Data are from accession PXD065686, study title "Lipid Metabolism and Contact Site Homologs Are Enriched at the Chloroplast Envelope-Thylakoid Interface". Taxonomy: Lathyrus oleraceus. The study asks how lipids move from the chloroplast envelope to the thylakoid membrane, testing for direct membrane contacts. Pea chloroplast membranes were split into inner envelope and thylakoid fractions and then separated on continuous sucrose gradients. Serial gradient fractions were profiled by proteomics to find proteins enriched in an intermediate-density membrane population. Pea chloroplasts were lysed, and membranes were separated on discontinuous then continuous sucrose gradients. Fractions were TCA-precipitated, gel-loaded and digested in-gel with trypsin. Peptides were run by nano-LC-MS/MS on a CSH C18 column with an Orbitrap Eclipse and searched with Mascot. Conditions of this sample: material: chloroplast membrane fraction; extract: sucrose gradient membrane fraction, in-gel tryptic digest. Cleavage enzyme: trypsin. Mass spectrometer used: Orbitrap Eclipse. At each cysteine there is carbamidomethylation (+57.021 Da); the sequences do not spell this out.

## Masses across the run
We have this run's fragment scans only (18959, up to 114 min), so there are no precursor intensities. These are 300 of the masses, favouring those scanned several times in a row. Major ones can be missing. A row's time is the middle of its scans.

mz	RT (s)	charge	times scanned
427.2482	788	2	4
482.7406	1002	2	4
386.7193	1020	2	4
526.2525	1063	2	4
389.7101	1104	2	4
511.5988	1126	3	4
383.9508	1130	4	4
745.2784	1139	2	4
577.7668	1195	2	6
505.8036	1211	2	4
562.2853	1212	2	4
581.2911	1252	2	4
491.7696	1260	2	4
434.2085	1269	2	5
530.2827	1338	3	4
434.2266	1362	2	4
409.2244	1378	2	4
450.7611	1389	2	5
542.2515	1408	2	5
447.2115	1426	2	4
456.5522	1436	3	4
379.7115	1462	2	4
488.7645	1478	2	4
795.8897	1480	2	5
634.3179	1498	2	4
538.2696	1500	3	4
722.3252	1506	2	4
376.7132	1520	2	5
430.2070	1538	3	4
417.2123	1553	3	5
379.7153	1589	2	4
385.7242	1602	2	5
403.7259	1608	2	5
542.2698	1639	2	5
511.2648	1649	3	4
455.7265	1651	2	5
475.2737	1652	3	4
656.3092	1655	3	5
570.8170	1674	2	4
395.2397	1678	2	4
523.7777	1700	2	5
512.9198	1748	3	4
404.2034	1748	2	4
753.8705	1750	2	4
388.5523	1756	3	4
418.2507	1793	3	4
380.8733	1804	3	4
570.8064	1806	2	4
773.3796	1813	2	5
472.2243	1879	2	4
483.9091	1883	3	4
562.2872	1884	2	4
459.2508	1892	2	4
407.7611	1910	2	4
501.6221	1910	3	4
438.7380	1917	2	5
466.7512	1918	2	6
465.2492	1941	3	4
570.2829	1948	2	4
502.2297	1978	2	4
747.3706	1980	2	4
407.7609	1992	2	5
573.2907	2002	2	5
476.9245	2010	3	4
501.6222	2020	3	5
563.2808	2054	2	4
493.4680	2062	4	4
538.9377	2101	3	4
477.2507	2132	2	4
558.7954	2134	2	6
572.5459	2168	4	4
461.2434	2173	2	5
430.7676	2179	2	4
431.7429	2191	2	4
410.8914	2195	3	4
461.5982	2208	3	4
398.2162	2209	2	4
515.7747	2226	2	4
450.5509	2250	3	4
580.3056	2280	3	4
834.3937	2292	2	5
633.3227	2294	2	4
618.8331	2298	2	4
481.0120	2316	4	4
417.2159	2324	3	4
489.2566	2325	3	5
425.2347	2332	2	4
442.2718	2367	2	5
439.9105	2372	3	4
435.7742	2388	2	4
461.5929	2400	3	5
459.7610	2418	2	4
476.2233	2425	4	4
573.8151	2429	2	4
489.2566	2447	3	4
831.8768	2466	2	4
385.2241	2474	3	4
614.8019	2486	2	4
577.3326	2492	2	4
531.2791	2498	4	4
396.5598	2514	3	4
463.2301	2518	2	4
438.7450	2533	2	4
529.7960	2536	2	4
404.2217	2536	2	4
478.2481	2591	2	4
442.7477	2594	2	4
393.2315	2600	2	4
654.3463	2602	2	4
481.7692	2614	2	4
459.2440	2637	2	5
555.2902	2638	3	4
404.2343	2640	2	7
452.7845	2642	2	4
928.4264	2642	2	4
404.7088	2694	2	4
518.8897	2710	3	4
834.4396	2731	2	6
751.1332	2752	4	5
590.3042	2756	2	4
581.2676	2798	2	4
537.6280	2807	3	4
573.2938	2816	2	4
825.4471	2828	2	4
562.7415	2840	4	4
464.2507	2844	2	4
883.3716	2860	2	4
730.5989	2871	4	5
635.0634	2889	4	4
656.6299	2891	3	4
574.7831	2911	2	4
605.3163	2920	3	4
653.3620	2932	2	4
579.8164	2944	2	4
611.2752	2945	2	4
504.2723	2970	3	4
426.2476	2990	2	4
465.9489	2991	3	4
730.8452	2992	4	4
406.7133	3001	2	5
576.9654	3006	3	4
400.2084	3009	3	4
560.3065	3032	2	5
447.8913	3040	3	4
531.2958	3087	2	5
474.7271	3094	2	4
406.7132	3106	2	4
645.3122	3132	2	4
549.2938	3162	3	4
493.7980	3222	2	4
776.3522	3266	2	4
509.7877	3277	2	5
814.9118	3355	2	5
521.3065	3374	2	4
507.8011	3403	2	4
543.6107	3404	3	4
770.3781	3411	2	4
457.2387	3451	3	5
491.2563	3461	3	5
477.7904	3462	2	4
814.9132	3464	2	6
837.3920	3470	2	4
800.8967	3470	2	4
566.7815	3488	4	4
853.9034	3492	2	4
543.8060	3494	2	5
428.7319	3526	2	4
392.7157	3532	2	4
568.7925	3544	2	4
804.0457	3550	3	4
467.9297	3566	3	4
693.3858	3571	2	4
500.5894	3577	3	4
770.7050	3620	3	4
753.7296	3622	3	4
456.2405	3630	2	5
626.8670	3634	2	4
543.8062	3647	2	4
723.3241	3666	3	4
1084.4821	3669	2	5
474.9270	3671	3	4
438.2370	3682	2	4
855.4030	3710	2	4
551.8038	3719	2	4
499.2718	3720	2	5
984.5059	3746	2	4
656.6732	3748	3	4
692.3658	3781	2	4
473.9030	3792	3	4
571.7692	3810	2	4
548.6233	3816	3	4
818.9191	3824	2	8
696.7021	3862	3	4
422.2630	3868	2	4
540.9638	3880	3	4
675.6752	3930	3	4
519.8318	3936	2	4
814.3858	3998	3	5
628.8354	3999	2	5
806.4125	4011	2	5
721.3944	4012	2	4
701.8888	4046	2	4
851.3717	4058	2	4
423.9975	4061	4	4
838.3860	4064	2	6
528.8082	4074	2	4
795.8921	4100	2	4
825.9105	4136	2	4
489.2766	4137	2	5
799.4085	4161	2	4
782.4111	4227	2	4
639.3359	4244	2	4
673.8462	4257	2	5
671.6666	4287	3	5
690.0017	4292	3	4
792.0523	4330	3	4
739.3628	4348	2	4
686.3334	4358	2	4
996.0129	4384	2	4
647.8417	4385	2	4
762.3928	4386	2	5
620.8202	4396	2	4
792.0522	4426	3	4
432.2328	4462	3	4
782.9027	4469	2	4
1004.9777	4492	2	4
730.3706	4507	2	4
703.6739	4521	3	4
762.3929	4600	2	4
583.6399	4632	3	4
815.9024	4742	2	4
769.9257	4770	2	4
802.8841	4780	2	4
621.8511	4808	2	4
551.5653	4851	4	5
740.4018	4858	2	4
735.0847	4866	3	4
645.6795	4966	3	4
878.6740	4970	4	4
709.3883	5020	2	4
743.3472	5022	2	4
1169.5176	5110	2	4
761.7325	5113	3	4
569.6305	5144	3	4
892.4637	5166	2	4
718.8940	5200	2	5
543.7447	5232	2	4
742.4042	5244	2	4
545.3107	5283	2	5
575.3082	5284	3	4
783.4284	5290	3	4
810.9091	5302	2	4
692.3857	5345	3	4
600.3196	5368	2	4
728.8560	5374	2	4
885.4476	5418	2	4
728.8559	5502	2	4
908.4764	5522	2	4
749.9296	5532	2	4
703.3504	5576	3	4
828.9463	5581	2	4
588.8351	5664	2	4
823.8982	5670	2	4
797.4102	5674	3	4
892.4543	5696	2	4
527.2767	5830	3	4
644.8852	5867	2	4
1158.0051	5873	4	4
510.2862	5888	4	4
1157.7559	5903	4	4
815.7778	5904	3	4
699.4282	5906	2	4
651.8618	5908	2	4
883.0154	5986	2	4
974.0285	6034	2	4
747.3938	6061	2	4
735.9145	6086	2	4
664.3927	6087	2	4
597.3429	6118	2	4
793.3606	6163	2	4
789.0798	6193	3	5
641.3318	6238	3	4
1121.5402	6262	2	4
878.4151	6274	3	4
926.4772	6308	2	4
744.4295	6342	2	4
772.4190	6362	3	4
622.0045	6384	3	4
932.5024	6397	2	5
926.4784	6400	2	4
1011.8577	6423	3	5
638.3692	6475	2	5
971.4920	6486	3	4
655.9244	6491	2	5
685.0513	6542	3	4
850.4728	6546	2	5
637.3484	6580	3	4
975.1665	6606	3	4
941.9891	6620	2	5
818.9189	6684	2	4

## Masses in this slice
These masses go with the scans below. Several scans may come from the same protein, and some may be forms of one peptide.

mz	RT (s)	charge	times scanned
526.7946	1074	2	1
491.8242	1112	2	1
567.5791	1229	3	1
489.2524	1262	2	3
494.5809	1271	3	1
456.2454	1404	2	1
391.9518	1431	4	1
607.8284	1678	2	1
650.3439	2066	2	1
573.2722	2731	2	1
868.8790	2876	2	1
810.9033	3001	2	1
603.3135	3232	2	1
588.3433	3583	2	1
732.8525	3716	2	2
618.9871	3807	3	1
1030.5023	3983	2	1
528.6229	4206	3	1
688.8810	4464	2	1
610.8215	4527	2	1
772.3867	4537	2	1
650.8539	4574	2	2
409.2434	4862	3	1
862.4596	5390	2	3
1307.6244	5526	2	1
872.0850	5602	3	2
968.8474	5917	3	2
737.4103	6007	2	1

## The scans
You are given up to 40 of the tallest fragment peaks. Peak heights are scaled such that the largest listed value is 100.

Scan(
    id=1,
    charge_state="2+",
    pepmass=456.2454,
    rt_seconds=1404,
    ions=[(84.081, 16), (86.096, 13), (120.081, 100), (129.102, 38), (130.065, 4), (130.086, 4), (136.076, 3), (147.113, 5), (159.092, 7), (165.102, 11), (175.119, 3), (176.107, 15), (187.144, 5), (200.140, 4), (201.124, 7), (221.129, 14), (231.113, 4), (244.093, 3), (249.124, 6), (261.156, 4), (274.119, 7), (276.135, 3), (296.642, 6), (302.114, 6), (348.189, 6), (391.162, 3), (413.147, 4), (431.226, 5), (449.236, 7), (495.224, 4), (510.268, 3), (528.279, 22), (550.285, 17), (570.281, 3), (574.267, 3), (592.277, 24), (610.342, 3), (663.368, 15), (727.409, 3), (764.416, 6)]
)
Peak annotations:
120.081	Imm-F
129.102	y1-H2O
550.285	y5
84.081	Imm-K-NH3
663.368	y6
221.129	a2
86.096	Imm-L/I
449.236	y4
764.416	y7
249.124	b2
348.189	y3
147.113	y1
431.226	y4-H2O
261.156	y2
231.113	b2-H2O
130.086	y1-NH3
Proposed peptides:
  FTITTSNK | 99%
From: Signal peptidase complex subunit 3 (KIW84_055731, A0A9D4WYY2)

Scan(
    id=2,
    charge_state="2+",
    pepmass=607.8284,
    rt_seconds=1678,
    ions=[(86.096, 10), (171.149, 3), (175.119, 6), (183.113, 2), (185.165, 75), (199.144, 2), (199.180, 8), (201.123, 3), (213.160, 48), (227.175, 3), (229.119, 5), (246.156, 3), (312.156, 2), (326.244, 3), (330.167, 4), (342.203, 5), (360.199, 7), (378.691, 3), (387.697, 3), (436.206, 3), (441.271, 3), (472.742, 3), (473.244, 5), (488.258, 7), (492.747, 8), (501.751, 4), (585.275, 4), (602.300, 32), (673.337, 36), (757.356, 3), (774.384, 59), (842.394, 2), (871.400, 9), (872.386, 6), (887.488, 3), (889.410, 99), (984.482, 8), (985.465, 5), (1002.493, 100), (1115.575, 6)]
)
Peak annotations:
1002.493	y9
889.410	y8
185.165	a2
774.384	y7
213.160	b2
673.337	y6
602.300	y5
86.096	Imm-L/I
871.400	y8-H2O
492.747	y9-H2O²⁺
199.180	LL-CO internal
984.482	y9-H2O
488.258	y4
360.199	y3
872.386	y8-NH3
1115.575	y10
175.119	y1
229.119	LD internal
342.203	LLD internal
985.465	y9-NH3
330.167	LDT internal
501.751	y9²⁺
585.275	y5-NH3
326.244	b3
436.206	y8-H2O²⁺
387.697	y7²⁺
201.123	LD-CO internal
227.175	LL internal
441.271	b4
378.691	y7-H2O²⁺
757.356	y7-NH3
246.156	y2
312.156	LDT-H2O internal
Proposed peptides:
  VLLDTANQNAR | 99%
From: P-loop containing nucleoside triphosphate hydrolases superfamily protein (KIW84_022919, A0A9D4YDN3)

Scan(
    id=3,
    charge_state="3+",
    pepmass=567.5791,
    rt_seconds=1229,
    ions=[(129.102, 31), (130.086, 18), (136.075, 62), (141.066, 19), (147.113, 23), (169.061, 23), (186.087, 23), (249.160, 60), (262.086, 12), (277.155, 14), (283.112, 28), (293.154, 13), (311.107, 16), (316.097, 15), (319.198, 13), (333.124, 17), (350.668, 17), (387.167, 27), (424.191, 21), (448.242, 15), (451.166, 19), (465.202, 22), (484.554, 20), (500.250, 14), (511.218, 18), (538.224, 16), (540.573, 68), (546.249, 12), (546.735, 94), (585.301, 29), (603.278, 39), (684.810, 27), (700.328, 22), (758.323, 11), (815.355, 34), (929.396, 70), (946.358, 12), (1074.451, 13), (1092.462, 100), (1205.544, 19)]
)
Peak annotations:
1092.462	y9
546.735	y9²⁺
929.396	y8
136.075	Imm-Y
249.160	YI-CO internal
603.278	y10²⁺
815.355	y7
129.102	y1-H2O
585.301	y5
283.112	M(ox)Y-CO internal
684.810	y11²⁺
186.087	b2
169.061	b2-NH3
147.113	y1
465.202	y8²⁺
700.328	y6
424.191	M(ox)YI internal
1205.544	y10
130.086	y1-NH3
333.124	b3
350.668	y6²⁺
538.224	y9-NH3²⁺
311.107	M(ox)Y internal
316.097	b3-NH3
448.242	y4
277.155	YI internal
319.198	y3
1074.451	y9-H2O
293.154	y5²⁺
546.249	p-CH4SO³⁺
262.086	NM(ox) internal
758.323	y12²⁺
Proposed peptides:
  ANM(ox)YIYNDDHETAK | 99%
From: Chloroplast lumen common family protein (KIW84_031785, A0A9D5B0S9)

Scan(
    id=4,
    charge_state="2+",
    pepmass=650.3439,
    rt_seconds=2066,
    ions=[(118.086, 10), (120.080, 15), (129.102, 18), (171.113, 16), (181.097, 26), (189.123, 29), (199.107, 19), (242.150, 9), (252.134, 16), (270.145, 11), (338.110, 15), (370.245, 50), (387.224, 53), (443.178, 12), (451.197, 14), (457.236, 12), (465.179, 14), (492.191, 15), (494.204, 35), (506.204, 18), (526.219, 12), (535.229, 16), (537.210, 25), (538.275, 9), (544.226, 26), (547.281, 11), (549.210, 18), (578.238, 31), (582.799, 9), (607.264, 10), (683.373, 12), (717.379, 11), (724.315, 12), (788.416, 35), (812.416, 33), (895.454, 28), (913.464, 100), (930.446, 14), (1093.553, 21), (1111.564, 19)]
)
Peak annotations:
913.464	b8
387.224	y4
370.245	b3
812.416	b7
189.123	y2
895.454	b8-H2O
181.097	TP-H2O internal
544.226	PSEET internal
1093.553	b10-H2O
199.107	TP internal
1111.564	b10
171.113	y2-H2O
252.134	PTA-H2O internal
930.446	y9
443.178	PSEE internal
683.373	b6
457.236	b8²⁺
547.281	b10-H2O²⁺
270.145	PTA internal
118.086	y1
242.150	QL internal
582.799	b11-H2O²⁺
Proposed peptides:
  KQLPSEETPTAV | 99%
From: ATP-dependent Clp protease proteolytic subunit (KIW84_033205, A0A9D5AZM9)

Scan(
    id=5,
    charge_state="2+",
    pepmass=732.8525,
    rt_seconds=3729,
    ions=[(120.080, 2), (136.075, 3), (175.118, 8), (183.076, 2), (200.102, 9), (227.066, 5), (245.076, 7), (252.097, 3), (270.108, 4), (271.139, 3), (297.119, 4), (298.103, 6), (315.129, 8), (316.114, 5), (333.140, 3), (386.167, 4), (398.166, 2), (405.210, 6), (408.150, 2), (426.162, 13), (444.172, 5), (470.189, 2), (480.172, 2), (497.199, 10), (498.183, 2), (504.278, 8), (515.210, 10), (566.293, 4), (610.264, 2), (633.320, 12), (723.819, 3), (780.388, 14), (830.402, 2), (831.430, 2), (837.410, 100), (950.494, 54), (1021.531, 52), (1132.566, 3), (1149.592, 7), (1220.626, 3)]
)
Peak annotations:
837.410	y7
950.494	y8
1021.531	y9
780.388	y6
426.162	b4-H2O
633.320	y5
497.199	b5-H2O
515.210	b5
200.102	AQ internal
175.118	y1
315.129	DAQ internal
504.278	y4
1149.592	y10
245.076	b2
405.210	y3
298.103	b3-H2O
316.114	b3
227.066	b2-H2O
444.172	b4
566.293	y10-H2O²⁺
386.167	DAQA internal
271.139	AQA internal
1220.626	y11
1132.566	y10-NH3
498.183	b5-NH3
120.080	Imm-F
Proposed peptides:
  EDAQALGFEVTER | 99%
From: Protein TIC 55, chloroplastic (TIC55, O49931)

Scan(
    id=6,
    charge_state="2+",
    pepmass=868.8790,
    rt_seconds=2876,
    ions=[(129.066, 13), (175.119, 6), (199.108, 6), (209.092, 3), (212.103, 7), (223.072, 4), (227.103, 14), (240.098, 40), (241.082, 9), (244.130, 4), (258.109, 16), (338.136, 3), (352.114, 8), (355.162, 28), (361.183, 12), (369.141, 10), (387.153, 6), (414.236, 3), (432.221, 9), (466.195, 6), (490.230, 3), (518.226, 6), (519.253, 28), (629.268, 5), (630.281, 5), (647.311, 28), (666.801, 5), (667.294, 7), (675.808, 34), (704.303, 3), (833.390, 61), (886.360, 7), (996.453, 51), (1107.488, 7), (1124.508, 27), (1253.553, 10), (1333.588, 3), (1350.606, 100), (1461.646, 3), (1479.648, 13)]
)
Peak annotations:
1350.606	y11
833.390	y7
996.453	y8
240.098	b2-H2O
675.808	y11²⁺
355.162	QEP internal
519.253	y5
647.311	y6
1124.508	y9
258.109	b2
227.103	EP internal
1479.648	y12
129.066	AG internal
361.183	y3
1253.553	y10
369.141	b3-H2O
241.082	b2-NH3
432.221	y4
667.294	y11-NH3²⁺
1107.488	y9-NH3
886.360	b7-H2O
466.195	b4-H2O
387.153	b3
175.119	y1
199.108	EP-CO internal
518.226	PEQY internal
630.281	y6-NH3
666.801	y11-H2O²⁺
704.303	PEQYW internal
1333.588	y11-NH3
1461.646	y12-H2O
209.092	EP-H2O internal
Proposed peptides:
  EQEPEQYWQSAGER | 99%
From: Transmembrane protein (KIW84_020051, A0A9D5B7C0)

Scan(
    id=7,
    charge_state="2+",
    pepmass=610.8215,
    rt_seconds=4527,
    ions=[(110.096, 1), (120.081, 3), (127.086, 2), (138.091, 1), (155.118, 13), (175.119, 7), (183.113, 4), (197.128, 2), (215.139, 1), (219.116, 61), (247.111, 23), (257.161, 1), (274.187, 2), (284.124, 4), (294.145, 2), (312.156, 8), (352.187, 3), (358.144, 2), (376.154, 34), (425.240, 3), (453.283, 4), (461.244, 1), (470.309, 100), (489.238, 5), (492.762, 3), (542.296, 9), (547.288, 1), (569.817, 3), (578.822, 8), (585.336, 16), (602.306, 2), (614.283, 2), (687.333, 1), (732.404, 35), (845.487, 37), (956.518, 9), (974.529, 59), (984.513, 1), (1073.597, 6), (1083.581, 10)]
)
Peak annotations:
470.309	y4
219.116	a2
974.529	y8
845.487	y7
732.404	y6
376.154	b3
247.111	b2
585.336	y5
956.518	y8-H2O
312.156	b3-CH4SO
578.822	p-CH4SO²⁺
175.119	y1
1073.597	y9
489.238	b4
453.283	y4-NH3
183.113	b2-CH4SO
425.240	b4-CH4SO
120.081	Imm-F
602.306	p-NH3²⁺
358.144	b3-H2O
197.128	PV internal
274.187	y2
257.161	y2-NH3
461.244	a4
687.333	b6-CH4SO
Proposed peptides:
  M(ox)VELFDPVVR | 99%
From: Saccharopine dehydrogenase NADP binding domain-containing protein (KIW84_074118, A0A9D4VRV3)

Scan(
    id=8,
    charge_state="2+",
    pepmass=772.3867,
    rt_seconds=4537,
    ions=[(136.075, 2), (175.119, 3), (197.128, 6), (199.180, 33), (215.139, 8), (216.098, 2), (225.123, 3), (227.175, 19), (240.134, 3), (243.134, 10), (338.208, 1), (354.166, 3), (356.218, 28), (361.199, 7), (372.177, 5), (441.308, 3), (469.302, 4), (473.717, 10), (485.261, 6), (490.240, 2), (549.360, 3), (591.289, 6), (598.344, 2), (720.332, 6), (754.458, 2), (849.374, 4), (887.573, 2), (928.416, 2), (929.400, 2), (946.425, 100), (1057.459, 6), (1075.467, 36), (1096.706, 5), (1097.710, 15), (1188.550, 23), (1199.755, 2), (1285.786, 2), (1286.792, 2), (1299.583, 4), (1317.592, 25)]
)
Peak annotations:
946.425	y7
1075.467	y8
199.180	a2
356.218	b3
1317.592	y10
1188.550	y9
227.175	b2
243.134	IE internal
473.717	y7²⁺
215.139	IE-CO internal
361.199	y2
485.261	IEIE internal
591.289	y4
720.332	y5
1057.459	y8-H2O
372.177	EIE internal
469.302	b4
1299.583	y10-H2O
849.374	y6
225.123	IE-H2O internal
441.308	a4
354.166	EIE-H2O internal
175.119	y1
929.400	y7-NH3
598.344	b5
928.416	y7-H2O
490.240	y3
338.208	b3-H2O
Proposed peptides:
  LIEIEPEETEWR | 99%
From: Chloroplast lumen common family protein (KIW84_031785, A0A9D5B0S9)

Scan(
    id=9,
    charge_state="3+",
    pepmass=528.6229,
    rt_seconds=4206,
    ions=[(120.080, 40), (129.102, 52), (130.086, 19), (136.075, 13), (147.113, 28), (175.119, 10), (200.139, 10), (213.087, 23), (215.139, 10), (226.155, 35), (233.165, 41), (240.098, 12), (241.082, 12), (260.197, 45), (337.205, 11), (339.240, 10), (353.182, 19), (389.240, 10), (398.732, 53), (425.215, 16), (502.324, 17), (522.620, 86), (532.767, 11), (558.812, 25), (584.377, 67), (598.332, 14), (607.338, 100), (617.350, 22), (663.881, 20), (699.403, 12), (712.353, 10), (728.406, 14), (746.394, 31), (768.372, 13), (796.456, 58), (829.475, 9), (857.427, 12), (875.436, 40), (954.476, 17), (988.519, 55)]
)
Peak annotations:
607.338	y10²⁺
522.620	p-H2O³⁺
988.519	y8
129.102	y1-H2O
260.197	y2
875.436	y7
226.155	PK internal
746.394	y6
147.113	y1
558.812	y9²⁺
617.350	y5
663.881	y11²⁺
353.182	b3-H2O
130.086	y1-NH3
502.324	y4
598.332	y10-H2O²⁺
728.406	y12²⁺
857.427	y7-H2O
240.098	b2-H2O
241.082	b2-NH3
532.767	b9-H2O²⁺
339.240	LPK internal
712.353	PKLEED internal
389.240	y3
Proposed peptides:
  QELPKLEEDLELK | 99%
From: ATP synthase 24 kDa subunit, mitochondrial (KIW84_071369, A0A9D4VI41)

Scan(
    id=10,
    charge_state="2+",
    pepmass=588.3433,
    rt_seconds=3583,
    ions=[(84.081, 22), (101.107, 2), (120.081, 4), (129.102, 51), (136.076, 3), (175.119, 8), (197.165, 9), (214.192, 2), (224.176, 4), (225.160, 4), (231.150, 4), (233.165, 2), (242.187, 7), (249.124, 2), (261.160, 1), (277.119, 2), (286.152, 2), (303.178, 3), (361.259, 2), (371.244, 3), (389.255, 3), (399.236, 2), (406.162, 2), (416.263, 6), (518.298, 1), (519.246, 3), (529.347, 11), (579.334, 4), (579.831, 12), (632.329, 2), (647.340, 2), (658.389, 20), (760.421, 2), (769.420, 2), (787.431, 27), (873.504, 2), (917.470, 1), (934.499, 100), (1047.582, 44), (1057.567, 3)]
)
Peak annotations:
934.499	y7
1047.582	y8
787.431	y6
84.081	Imm-K-NH3
658.389	y5
579.831	p-NH3²⁺
529.347	y4
175.119	y1
242.187	b2
416.263	y3
224.176	b2-H2O
579.334	p-H2O²⁺
120.081	Imm-F
225.160	b2-NH3
389.255	b3
303.178	y2
519.246	LFEE internal
371.244	b3-H2O
760.421	b6
277.119	FE internal
286.152	y2-NH3
406.162	FEE internal
214.192	a2
647.340	b5
769.420	y6-H2O
233.165	LF-CO internal
873.504	b7
101.107	a1
361.259	a3
249.124	FE-CO internal
399.236	y3-NH3
917.470	y7-NH3
518.298	b4
261.160	LF internal
Proposed peptides:
  KLFEEILQR | 99%
From: Chloroplast lumen common family protein (KIW84_031785, A0A9D5B0S9)

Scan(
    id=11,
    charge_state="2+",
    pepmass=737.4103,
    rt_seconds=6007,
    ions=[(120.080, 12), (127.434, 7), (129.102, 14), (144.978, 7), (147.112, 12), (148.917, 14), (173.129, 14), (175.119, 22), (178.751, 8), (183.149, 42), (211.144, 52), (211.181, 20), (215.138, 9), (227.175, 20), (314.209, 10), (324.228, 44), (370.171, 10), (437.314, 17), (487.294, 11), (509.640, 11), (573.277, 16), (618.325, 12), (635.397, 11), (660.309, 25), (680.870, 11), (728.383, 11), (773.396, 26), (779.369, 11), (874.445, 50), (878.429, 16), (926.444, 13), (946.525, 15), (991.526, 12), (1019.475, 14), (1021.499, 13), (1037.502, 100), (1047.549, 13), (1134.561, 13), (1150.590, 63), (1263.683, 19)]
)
Peak annotations:
1037.502	y8
1150.590	y9
211.144	b2
874.445	y7
324.228	b3
183.149	a2
773.396	y6
660.309	y5
175.119	y1
227.175	IL internal
1263.683	y10
437.314	b4
573.277	y4
487.294	PILY internal
680.870	y11²⁺
370.171	y3-NH3
215.138	TL internal
Proposed peptides:
  LPILYTLSWPDR | 99%
From: 1-deoxy-D-xylulose-5-phosphate reductoisomerase (KIW84_041834, A0A9D4XDR1)

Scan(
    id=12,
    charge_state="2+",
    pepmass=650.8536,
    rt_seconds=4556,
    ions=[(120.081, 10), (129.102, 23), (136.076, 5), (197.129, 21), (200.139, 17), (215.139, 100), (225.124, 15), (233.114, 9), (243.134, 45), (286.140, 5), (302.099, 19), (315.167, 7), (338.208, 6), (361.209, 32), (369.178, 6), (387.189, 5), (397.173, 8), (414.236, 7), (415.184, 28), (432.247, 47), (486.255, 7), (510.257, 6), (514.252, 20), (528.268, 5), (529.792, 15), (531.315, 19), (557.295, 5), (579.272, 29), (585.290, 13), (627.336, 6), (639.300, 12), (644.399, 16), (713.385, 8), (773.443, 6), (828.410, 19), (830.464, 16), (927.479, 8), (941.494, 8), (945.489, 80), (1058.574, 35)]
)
Peak annotations:
215.139	a2
945.489	y9
432.247	y4
243.134	b2
1058.574	y10
361.209	y3
415.184	LN(deam)GE internal
531.315	y5
302.099	N(deam)GE internal
200.139	AK internal
644.399	y6
830.464	y8
225.124	b2-H2O
529.792	y10²⁺
639.300	b6-H2O
233.114	y2
927.479	y9-H2O
414.236	y4-H2O
315.167	AKD internal
773.443	y7
338.208	b3-H2O
510.257	b5-H2O
528.268	b5
286.140	LN(deam)G internal
Proposed peptides:
  ELLN(deam)GELVAKDV | 99%
From: Photosystem I reaction center subunit III (KIW84_014646, A0A9D5BNZ7)

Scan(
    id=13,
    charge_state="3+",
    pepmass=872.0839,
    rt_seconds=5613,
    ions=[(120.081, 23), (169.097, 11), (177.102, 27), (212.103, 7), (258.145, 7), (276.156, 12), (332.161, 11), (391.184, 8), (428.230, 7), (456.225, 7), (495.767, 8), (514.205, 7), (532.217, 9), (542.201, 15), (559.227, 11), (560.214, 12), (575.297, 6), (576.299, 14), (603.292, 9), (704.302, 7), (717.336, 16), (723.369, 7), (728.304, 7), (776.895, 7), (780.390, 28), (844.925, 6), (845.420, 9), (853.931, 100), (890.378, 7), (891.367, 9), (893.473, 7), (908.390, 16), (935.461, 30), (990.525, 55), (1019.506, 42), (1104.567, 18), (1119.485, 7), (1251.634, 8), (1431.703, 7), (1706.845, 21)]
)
Peak annotations:
853.931	y16²⁺
990.525	y9
1019.506	y19²⁺
935.461	y17²⁺
780.390	y7
177.102	a2
120.081	Imm-F
1706.845	y16
1104.567	y10
908.390	b10
576.299	y5
276.156	y2
560.214	b7-NH3
332.161	PAY internal
559.227	b7-H2O
169.097	PA internal
891.367	b10-NH3
845.420	y16-NH3²⁺
603.292	PFFNP internal
495.767	y9²⁺
1251.634	y11
391.184	y3
890.378	b10-H2O
258.145	y2-H2O
212.103	NP internal
1119.485	b13
893.473	y8
723.369	y6
456.225	PGGPF internal
728.304	b9-NH3
776.895	y14²⁺
844.925	y16-H2O²⁺
Proposed peptides:
  GFGGSGNPAYPGGPFFNPLGFGKDEK | 99%
From: Chlorophyll a-b binding protein 3, chloroplastic (lhca3, Q32904)

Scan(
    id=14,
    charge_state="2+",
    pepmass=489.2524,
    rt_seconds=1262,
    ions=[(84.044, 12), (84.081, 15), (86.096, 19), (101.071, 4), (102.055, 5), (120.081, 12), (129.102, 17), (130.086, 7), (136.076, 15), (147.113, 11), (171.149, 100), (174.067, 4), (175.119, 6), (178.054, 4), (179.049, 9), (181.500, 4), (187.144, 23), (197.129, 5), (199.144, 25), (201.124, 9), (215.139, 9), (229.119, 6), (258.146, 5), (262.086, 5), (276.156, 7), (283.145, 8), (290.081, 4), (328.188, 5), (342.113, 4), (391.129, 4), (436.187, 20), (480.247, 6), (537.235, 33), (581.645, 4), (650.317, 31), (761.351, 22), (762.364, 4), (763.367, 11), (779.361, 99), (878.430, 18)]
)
Peak annotations:
171.149	a2
779.361	y6
537.235	y4
650.317	y5
199.144	b2
187.144	LT-CO internal
761.351	y6-H2O
436.187	y3
86.096	Imm-L/I
878.430	y7
129.102	y1-H2O
84.081	Imm-K-NH3
84.044	Imm-E-H2O
147.113	y1
201.124	VE-CO internal
215.139	LT internal
276.156	y2
130.086	y1-NH3
229.119	VE internal
480.247	p-H2O²⁺
258.146	y2-H2O
197.129	LT-H2O internal
328.188	b3
262.086	TC internal
102.055	Imm-E
391.129	TCE internal
290.081	CE internal
Proposed peptides:
  VVELTCEK | 99%
From: 1-deoxy-D-xylulose-5-phosphate reductoisomerase (KIW84_041834, A0A9D4XDR1)

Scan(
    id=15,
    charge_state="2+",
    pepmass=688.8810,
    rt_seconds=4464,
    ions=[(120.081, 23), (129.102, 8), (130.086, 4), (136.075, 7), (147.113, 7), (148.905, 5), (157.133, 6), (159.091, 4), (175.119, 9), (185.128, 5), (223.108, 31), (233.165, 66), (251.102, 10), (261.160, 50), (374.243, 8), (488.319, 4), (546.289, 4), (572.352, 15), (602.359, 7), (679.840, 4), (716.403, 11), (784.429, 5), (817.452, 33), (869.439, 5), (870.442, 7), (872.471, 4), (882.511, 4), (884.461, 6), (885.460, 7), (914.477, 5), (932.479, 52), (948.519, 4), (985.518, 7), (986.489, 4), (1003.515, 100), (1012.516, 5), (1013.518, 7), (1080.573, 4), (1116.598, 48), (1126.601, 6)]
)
Peak annotations:
1003.515	y9
233.165	a2
932.479	y8
261.160	b2
1116.598	y10
817.452	y7
120.081	Imm-F
716.403	y6
175.119	y1
374.243	b3
602.359	y5
157.133	IA-CO internal
185.128	IA internal
986.489	y9-NH3
488.319	y4
Proposed peptides:
  LFIADTNNSLIR | 99%
From: Protein SUPPRESSOR OF QUENCHING 1 (KIW84_030628, A0A9D4XT53)

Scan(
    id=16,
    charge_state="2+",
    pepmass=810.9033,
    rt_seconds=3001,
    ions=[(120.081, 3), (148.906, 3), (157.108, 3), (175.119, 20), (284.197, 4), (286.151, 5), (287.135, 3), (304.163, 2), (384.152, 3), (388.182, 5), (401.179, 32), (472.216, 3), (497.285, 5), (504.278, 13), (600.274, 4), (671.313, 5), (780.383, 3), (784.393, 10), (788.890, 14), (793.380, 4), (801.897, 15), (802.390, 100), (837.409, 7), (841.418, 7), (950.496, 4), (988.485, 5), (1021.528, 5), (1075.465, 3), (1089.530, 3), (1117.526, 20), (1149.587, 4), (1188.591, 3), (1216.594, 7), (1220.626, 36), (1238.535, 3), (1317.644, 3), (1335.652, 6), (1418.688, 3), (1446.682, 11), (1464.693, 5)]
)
Against scan 5, this peptide measures about 156.10 Da heavier. Recurring here: scan 5's y1, y4, y6, y7, y8, y9, y10 and y11. Moved by the same mass: scan 5's b2 to 401.179 (b3 here), b3 to 472.216 (b4 here), b4 to 600.274 (b5 here), b5 to 671.313 (b6 here).
Peak annotations:
802.390	p-NH3²⁺
1220.626	y11
401.179	b3
175.119	y1
1117.526	b10
801.897	p-H2O²⁺
504.278	y4
1446.682	b13
784.393	b7
1216.594	b11
841.418	b8
837.409	y7
1335.652	y12
1021.528	y9
388.182	y3-NH3
988.485	b9
1464.693	y13
671.313	b6
286.151	b2
950.496	y8
1149.587	y10
600.274	b5
1089.530	a10
120.081	Imm-F
1418.688	a13
780.383	y6
1317.644	b12
157.108	y1-H2O
287.135	y2-NH3
472.216	b4
384.152	b3-NH3
304.163	y2
Proposed peptides:
  REDAQALGFEVTER | 99%
From: Protein TIC 55, chloroplastic (TIC55, O49931)

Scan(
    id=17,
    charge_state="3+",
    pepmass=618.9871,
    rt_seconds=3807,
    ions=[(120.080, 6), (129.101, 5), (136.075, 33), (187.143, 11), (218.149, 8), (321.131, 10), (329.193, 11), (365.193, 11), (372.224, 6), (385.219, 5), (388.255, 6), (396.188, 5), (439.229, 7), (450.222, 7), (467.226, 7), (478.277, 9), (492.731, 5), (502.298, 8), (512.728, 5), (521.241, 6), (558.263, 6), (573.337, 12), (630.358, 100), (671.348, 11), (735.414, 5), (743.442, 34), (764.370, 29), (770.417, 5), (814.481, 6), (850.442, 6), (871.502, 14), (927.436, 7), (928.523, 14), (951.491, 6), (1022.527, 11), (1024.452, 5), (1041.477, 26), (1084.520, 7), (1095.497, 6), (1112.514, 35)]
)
Peak annotations: none
Proposed peptides: unknown

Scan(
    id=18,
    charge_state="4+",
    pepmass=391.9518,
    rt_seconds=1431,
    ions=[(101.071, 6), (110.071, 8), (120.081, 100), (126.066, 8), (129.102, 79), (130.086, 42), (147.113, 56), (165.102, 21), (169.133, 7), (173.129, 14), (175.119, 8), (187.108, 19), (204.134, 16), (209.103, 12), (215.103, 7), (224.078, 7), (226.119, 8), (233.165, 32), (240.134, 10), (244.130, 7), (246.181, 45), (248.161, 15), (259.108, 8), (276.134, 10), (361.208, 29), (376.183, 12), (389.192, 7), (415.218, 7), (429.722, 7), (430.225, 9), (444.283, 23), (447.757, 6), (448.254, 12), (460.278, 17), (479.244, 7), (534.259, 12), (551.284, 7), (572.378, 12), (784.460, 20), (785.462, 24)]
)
Peak annotations:
120.081	Imm-F
129.102	y1-H2O
147.113	y1
246.181	y2
130.086	y1-NH3
361.208	y3
187.108	VD-CO internal
460.278	y4
534.259	b4
240.134	b2-H2O
389.192	b6²⁺
215.103	VD internal
244.130	KD internal
Proposed peptides:
  KEEFKDEAGAVDVK | 90%
From: ATP synthase 24 kDa subunit, mitochondrial (KIW84_071369, A0A9D4VI41)

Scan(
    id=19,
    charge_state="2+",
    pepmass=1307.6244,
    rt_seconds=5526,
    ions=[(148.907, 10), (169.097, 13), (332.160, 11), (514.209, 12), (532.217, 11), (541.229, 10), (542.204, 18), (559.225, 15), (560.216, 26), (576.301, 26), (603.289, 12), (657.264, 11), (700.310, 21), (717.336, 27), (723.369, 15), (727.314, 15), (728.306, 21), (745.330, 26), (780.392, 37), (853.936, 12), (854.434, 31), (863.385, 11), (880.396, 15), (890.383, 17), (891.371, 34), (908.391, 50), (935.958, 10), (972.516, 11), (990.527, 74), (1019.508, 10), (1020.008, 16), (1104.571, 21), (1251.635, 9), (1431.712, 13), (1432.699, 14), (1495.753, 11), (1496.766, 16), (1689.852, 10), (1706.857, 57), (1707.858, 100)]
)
The same neutral mass as scan 13, at another charge. Recurring here: scan 13's y6, y7, y9, y10, y11, y16, y16²⁺ and y19²⁺.
Peak annotations:
1707.858	y16+i
990.527	y9
1706.857	y16
908.391	b10
780.392	y7
891.371	b10-NH3
717.336	a9
576.301	y5
560.216	b7-NH3
745.330	b9
1104.571	y10
728.306	b9-NH3
890.383	b10-H2O
1496.766	y13+i
1020.008	y19²⁺+i
723.369	y6
559.225	b7-H2O
880.396	a10
727.314	b9-H2O
169.097	PA internal
853.936	y16²⁺
603.289	PFFNP internal
657.264	b8-NH3
1495.753	y13
972.516	y9-H2O
332.160	PAY internal
1019.508	y19²⁺
1251.635	y11
Proposed peptides:
  GFGGSGNPAYPGGPFFNPLGFGKDEK | 90%
From: Chlorophyll a-b binding protein 3, chloroplastic (lhca3, Q32904)

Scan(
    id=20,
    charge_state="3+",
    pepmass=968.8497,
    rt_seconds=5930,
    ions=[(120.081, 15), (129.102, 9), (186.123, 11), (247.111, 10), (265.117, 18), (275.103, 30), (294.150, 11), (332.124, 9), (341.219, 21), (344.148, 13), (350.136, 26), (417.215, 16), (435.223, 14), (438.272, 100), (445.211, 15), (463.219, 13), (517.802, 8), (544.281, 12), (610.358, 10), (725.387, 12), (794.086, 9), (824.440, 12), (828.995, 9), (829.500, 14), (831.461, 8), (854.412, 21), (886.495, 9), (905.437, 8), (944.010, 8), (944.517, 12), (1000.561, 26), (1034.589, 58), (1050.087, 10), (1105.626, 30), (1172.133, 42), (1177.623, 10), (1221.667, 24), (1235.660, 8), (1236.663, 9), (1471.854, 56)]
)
Peak annotations:
438.272	y4
1034.589	y10
1471.854	y15
1172.133	y23²⁺
1105.626	y11
275.103	b2-H2O
1000.561	y20²⁺
350.136	b3
1221.667	y24²⁺
341.219	y3
265.117	a2
445.211	b4-H2O
435.223	a4
829.500	y17²⁺+i
344.148	VDE internal
463.219	b4
824.440	y8
544.281	b5-H2O
944.517	y19²⁺+i
725.387	y7
186.123	GK internal
1050.087	y21²⁺
610.358	y6
886.495	y18²⁺
129.102	y1-H2O
828.995	y17²⁺
332.124	b3-H2O
517.802	y10²⁺
944.010	y19²⁺
905.437	b8
Proposed peptides:
  EYGLVDEVIDDGKPGLVAPIVDATPPPK | 99%
From: ATP-dependent Clp protease proteolytic subunit (KIW84_033205, A0A9D5AZM9)

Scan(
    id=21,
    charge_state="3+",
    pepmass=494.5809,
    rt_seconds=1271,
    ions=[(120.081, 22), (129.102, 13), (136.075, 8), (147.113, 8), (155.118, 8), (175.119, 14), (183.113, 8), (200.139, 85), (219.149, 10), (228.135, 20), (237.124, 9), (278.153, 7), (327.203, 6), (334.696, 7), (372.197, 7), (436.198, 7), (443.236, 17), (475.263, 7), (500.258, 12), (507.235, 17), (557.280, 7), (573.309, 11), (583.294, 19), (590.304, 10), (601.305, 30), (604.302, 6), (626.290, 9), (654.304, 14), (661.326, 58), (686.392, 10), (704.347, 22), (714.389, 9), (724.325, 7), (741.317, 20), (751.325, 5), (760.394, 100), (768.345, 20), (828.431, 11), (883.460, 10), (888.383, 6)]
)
Peak annotations:
601.305	b6
120.081	Imm-F
704.347	y6-CH4SO
768.345	y6
583.294	b6-H2O
443.236	b4
507.235	y4
175.119	y1
654.304	y5
500.258	b5
828.431	b8
573.309	a6
590.304	y5-CH4SO
686.392	a7
714.389	b7
436.198	y3
372.197	y3-CH4SO
751.325	y6-NH3
Proposed peptides:
  RASQGTINFAM(ox)NR | 99%
From: Saccharopine dehydrogenase NADP binding domain-containing protein (KIW84_074118, A0A9D4VRV3)
Looks chimeric with: NIVGENVSR [z=2] - b2 228.135, b3 327.203, y4 475.263, y5 604.302, y6 661.326, y7 760.394

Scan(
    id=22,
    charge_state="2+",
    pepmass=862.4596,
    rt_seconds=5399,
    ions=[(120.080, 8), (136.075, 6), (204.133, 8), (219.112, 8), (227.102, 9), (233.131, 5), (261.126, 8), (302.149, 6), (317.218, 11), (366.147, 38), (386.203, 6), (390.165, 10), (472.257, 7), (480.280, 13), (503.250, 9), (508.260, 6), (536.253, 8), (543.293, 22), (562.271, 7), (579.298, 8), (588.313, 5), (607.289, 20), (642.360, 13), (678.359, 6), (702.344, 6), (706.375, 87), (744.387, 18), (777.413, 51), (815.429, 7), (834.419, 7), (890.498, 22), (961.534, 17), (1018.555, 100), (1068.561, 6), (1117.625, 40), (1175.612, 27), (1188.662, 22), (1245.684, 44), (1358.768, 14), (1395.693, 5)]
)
Peak annotations:
706.375	y6
777.413	y7
1245.684	y13
1117.625	y11
366.147	b3
1188.662	y12
543.293	b6-CH4SO
890.498	y8
607.289	b6
961.534	y9
1358.768	y14
480.280	y4
642.360	b7-CH4SO
317.218	y3
390.165	PEY internal
503.250	PEYL internal
227.102	PE internal
120.080	Imm-F
536.253	b5
261.126	M(ox)L internal
219.112	b2
204.133	y2
579.298	a6
472.257	b5-CH4SO
834.419	b9
302.149	b3-CH4SO
508.260	a5
136.075	Imm-Y
233.131	M(ox)L-CO internal
Proposed peptides:
  FAM(ox)LGAVGAIAPEYLGK | 99%
From: Chlorophyll a-b binding protein 3, chloroplastic (lhca3, Q32904)

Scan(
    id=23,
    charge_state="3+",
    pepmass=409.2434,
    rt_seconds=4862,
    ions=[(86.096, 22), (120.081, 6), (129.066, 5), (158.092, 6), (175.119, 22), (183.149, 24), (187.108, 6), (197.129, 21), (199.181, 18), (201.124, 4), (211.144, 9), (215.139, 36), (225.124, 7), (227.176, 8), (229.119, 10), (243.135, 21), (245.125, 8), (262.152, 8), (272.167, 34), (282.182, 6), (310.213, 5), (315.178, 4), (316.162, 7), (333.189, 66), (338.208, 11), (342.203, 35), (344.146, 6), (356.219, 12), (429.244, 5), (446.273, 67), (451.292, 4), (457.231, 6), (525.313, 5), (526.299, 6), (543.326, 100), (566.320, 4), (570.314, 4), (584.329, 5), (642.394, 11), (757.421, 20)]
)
Peak annotations:
543.326	y5
446.273	y4
333.189	y3
215.139	a2
342.203	IID internal
272.167	y5²⁺
183.149	PL-CO internal
86.096	Imm-L/I
175.119	y1
197.129	VP internal
243.135	b2
757.421	y7
199.181	II-CO internal
356.219	b3
338.208	b3-H2O
642.394	y6
229.119	ID internal
211.144	PL internal
262.152	y2
227.176	II internal
245.125	y2-NH3
225.124	b2-H2O
316.162	y3-NH3
526.299	y5-NH3
158.092	y1-NH3
282.182	PLA internal
584.329	b5
310.213	VPL internal
525.313	y5-H2O
429.244	y4-NH3
451.292	b4-H2O
315.178	y3-H2O
566.320	b5-H2O
201.124	ID-CO internal
Proposed peptides:
  EIIIDVPLASR | 99%
From: Photosystem I reaction center subunit III (KIW84_014646, A0A9D5BNZ7)

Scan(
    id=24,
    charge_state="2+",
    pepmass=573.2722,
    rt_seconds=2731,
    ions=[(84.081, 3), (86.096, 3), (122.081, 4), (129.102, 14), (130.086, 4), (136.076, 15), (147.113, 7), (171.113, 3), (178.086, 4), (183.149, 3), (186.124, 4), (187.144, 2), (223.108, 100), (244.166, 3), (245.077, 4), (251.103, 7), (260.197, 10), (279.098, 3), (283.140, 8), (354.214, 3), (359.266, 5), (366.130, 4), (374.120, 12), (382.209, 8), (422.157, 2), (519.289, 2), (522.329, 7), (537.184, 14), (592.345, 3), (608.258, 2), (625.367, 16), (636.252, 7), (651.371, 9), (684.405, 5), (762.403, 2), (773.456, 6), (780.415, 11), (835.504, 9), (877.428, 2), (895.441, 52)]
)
Peak annotations:
223.108	a2
895.441	y7
136.076	Imm-Y
537.184	YDEE internal
129.102	y1-H2O
374.120	DEE internal
780.415	y6
260.197	y2
651.371	y5
251.103	b2
147.113	y1
522.329	y4
359.266	y3
245.077	DE internal
366.130	b3
130.086	y1-NH3
86.096	Imm-L/I
84.081	Imm-K-NH3
279.098	YD internal
422.157	EEY internal
877.428	y7-H2O
762.403	y6-H2O
Proposed peptides:
  SYDEEYVLK | 99%
From: Beta-grasp domain-containing protein (KIW84_034770, A0A9D5B5P0)

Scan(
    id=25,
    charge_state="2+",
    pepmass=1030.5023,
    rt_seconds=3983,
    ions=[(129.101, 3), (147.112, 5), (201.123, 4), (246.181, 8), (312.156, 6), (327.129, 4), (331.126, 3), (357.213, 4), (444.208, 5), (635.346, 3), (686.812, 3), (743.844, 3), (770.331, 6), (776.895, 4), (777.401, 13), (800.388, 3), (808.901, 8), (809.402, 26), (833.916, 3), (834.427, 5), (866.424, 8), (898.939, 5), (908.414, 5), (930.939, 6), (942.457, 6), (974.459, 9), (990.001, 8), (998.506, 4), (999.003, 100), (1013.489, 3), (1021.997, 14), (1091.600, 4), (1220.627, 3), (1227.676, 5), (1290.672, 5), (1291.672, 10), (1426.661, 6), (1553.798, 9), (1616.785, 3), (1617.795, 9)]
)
Peak annotations:
1021.997	p-NH3²⁺
246.181	y2
808.901	y14²⁺
312.156	b3-H2O
770.331	b7
444.208	b4
1290.672	y11
147.112	y1
357.213	y3-H2O
201.123	b2
998.506	p-CH4SO²⁺
327.129	PND internal
1616.785	y14
635.346	y5
800.388	y14-NH3²⁺
129.101	y1-H2O
331.126	SEN internal
Proposed peptides:
  LSENPNDAEALRDLM(ox)EVK | 90%
From: Chloroplast lumen common family protein (KIW84_031785, A0A9D5B0S9)

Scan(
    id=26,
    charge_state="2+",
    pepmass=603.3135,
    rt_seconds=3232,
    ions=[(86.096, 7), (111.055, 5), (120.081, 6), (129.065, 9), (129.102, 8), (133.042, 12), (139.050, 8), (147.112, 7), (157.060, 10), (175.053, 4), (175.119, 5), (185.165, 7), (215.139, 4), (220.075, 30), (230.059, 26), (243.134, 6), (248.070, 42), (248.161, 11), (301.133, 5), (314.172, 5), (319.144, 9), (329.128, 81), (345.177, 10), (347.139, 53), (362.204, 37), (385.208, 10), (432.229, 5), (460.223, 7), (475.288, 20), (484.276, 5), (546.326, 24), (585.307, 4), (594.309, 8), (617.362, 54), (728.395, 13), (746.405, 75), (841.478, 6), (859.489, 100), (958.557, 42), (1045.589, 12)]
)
Peak annotations:
859.489	y8
329.128	b3-H2O
746.405	y7
617.362	y6
347.139	b3
958.557	y9
248.070	b2
362.204	y3
220.075	a2
230.059	b2-H2O
546.326	y5
475.288	y4
728.395	y7-H2O
133.042	a1
1045.589	y10
248.161	y2
385.208	LEAA internal
345.177	y3-NH3
319.144	a3
594.309	p-H2O²⁺
129.102	y1-H2O
147.112	y1
460.223	b4
86.096	Imm-L/I
841.478	y8-H2O
243.134	LE internal
314.172	LEA internal
432.229	a4
215.139	LE-CO internal
Proposed peptides:
  CSVLEAAINTK | 99%
From: Saccharopine dehydrogenase NADP binding domain-containing protein (KIW84_074118, A0A9D4VRV3)

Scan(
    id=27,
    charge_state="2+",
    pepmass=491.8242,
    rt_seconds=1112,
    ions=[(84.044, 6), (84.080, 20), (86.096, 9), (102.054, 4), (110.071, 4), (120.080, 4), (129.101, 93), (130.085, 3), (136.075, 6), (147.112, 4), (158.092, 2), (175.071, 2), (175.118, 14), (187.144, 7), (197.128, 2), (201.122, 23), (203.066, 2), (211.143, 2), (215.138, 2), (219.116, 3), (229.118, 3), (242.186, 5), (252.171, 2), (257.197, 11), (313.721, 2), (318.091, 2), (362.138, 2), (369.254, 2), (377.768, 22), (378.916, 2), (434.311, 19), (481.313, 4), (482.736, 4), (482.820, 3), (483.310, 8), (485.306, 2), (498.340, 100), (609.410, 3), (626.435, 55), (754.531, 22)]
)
Peak annotations:
498.340	y4
626.435	y5
201.122	a2
754.531	y6
377.768	y6²⁺
84.080	Imm-K-NH3
434.311	y7²⁺
175.118	y1
257.197	KK internal
86.096	Imm-L/I
483.310	p-NH3²⁺
242.186	LK internal
481.313	y4-NH3
482.820	p-H2O²⁺
229.118	b2
609.410	y5-NH3
369.254	y6-NH3²⁺
313.721	y5²⁺
158.092	y1-NH3
211.143	PL internal
485.306	b4
Proposed peptides:
  DLKKPLLR | 99%
From: ATP synthase 24 kDa subunit, mitochondrial (KIW84_071369, A0A9D4VI41)

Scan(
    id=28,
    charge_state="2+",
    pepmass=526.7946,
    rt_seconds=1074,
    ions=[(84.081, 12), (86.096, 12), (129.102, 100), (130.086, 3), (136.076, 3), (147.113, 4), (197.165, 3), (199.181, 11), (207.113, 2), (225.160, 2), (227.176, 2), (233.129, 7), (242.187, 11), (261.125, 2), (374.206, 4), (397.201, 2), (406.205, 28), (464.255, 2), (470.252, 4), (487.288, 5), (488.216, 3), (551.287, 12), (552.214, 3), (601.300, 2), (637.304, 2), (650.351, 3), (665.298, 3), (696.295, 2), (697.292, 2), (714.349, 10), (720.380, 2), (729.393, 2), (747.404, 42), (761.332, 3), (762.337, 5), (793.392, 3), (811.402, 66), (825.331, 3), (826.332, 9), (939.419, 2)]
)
Peak annotations:
129.102	y1-H2O
811.402	y7
747.404	y7-CH4SO
406.205	y7²⁺
84.081	Imm-K-NH3
86.096	Imm-L/I
551.287	y5
242.187	b2
714.349	y6
233.129	PY-CO internal
487.288	y5-CH4SO
470.252	y8²⁺
147.113	y1
374.206	y7-CH4SO²⁺
136.076	Imm-Y
130.086	y1-NH3
665.298	PYSGM(ox)L internal
650.351	y6-CH4SO
552.214	PYSGM(ox) internal
793.392	b7
464.255	y4
261.125	PY internal
225.160	b2-NH3
397.201	b7²⁺
729.393	b7-CH4SO
Proposed peptides:
  LKPYSGM(ox)LK | 99%
From: Saccharopine dehydrogenase NADP binding domain-containing protein (KIW84_074118, A0A9D4VRV3)

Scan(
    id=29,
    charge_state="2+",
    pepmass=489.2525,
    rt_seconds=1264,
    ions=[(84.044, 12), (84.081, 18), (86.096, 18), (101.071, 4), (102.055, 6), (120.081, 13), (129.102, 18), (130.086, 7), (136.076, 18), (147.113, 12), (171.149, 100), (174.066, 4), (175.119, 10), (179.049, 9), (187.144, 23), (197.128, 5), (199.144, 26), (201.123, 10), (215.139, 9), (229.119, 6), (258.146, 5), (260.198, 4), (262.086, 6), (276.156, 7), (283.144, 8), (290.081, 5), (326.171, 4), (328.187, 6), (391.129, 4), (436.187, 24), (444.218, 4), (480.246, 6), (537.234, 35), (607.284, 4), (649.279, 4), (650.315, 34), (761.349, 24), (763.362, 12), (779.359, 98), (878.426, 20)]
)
The same precursor as scan 14 and at about the same time. The peaks in common include that scan's b3, y1, y2, y3, y4, y5, y6 and y7.
Peak annotations:
171.149	a2
779.359	y6
537.234	y4
650.315	y5
199.144	b2
436.187	y3
761.349	y6-H2O
187.144	LT-CO internal
878.426	y7
84.081	Imm-K-NH3
129.102	y1-H2O
86.096	Imm-L/I
147.113	y1
84.044	Imm-E-H2O
201.123	VE-CO internal
215.139	LT internal
130.086	y1-NH3
276.156	y2
480.246	p-H2O²⁺
229.119	VE internal
328.187	b3
262.086	TC internal
102.055	Imm-E
258.146	y2-H2O
197.128	LT-H2O internal
290.081	CE internal
391.129	TCE internal
Proposed peptides:
  VVELTCEK | 99%
From: 1-deoxy-D-xylulose-5-phosphate reductoisomerase (KIW84_041834, A0A9D4XDR1)

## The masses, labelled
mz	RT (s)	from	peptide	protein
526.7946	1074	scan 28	LKPYSGM(ox)LK	Saccharopine dehydrogenase NADP binding domain-containing protein (A0A9D4VRV3)
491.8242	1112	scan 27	DLKKPLLR	ATP synthase 24 kDa subunit, mitochondrial (A0A9D4VI41)
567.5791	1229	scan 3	ANM(ox)YIYNDDHETAK	Chloroplast lumen common family protein (A0A9D5B0S9)
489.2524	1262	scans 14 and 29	VVELTCEK	1-deoxy-D-xylulose-5-phosphate reductoisomerase (A0A9D4XDR1)
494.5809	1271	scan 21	RASQGTINFAM(ox)NR	Saccharopine dehydrogenase NADP binding domain-containing protein (A0A9D4VRV3)
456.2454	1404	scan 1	FTITTSNK	Signal peptidase complex subunit 3 (A0A9D4WYY2)
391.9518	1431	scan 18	KEEFKDEAGAVDVK	ATP synthase 24 kDa subunit, mitochondrial (A0A9D4VI41)
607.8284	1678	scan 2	VLLDTANQNAR	P-loop containing nucleoside triphosphate hydrolases superfamily protein (A0A9D4YDN3)
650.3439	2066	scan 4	KQLPSEETPTAV	ATP-dependent Clp protease proteolytic subunit (A0A9D5AZM9)
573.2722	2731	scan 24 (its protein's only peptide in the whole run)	SYDEEYVLK	Beta-grasp domain-containing protein (A0A9D5B5P0) (rests on one peptide)
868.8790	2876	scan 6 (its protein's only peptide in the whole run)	EQEPEQYWQSAGER	Transmembrane protein (A0A9D5B7C0) (rests on one peptide)
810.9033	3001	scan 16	REDAQALGFEVTER	TIC55
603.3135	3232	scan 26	CSVLEAAINTK	Saccharopine dehydrogenase NADP binding domain-containing protein (A0A9D4VRV3)
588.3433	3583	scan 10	KLFEEILQR	Chloroplast lumen common family protein (A0A9D5B0S9)
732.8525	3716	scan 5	EDAQALGFEVTER	TIC55
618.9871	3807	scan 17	unlabelled	-
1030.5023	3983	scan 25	LSENPNDAEALRDLM(ox)EVK	Chloroplast lumen common family protein (A0A9D5B0S9)
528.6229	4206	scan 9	QELPKLEEDLELK	ATP synthase 24 kDa subunit, mitochondrial (A0A9D4VI41)
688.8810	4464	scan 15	LFIADTNNSLIR	Protein SUPPRESSOR OF QUENCHING 1 (A0A9D4XT53)
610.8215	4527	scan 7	M(ox)VELFDPVVR	Saccharopine dehydrogenase NADP binding domain-containing protein (A0A9D4VRV3)
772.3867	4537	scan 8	LIEIEPEETEWR	Chloroplast lumen common family protein (A0A9D5B0S9)
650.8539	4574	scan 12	ELLN(deam)GELVAKDV	Photosystem I reaction center subunit III (A0A9D5BNZ7)
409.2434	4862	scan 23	EIIIDVPLASR	Photosystem I reaction center subunit III (A0A9D5BNZ7)
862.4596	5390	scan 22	FAM(ox)LGAVGAIAPEYLGK	lhca3
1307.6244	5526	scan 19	GFGGSGNPAYPGGPFFNPLGFGKDEK	lhca3
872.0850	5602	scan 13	GFGGSGNPAYPGGPFFNPLGFGKDEK	lhca3
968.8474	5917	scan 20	EYGLVDEVIDDGKPGLVAPIVDATPPPK	ATP-dependent Clp protease proteolytic subunit (A0A9D5AZM9)
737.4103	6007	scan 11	LPILYTLSWPDR	1-deoxy-D-xylulose-5-phosphate reductoisomerase (A0A9D4XDR1)

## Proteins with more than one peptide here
- Scans 3, 8, 10 and 25: 4 peptides of Chloroplast lumen common family protein (KIW84_031785, A0A9D5B0S9). These scans cover residues 138-155, 171-182 and 186-208 of its 357 residues.
- Scans 4 and 20: 2 peptides of ATP-dependent Clp protease proteolytic subunit (KIW84_033205, A0A9D5AZM9). These scans cover residues 241-268 and 285-296 of its 296 residues.
- Scans 5 and 16: 2 peptides of Protein TIC 55, chloroplastic (TIC55, O49931). These scans cover residues 271-284 of its 553 residues.
- Scans 7, 21, 26 and 28: 4 peptides of Saccharopine dehydrogenase NADP binding domain-containing protein (KIW84_074118, A0A9D4VRV3). These scans cover residues 117-127, 263-271, 339-348 and 425-437 of its 455 residues.
- Scans 9, 18 and 27: 3 peptides of ATP synthase 24 kDa subunit, mitochondrial (KIW84_071369, A0A9D4VI41). These scans cover residues 240-247, 272-284 and 307-320 of its 328 residues.
- Scans 11, 14 and 29: 2 peptides of 1-deoxy-D-xylulose-5-phosphate reductoisomerase (KIW84_041834, A0A9D4XDR1). These scans cover residues 344-355 and 428-435 of its 474 residues.
- Scans 12 and 23: 2 peptides of Photosystem I reaction center subunit III (KIW84_014646, A0A9D5BNZ7). These scans cover residues 221-231 and 246-257 of its 257 residues.
- Scans 13, 19 and 22: 2 peptides of Chlorophyll a-b binding protein 3, chloroplastic (lhca3, Q32904). These scans cover residues 108-124 and 193-218 of its 275 residues.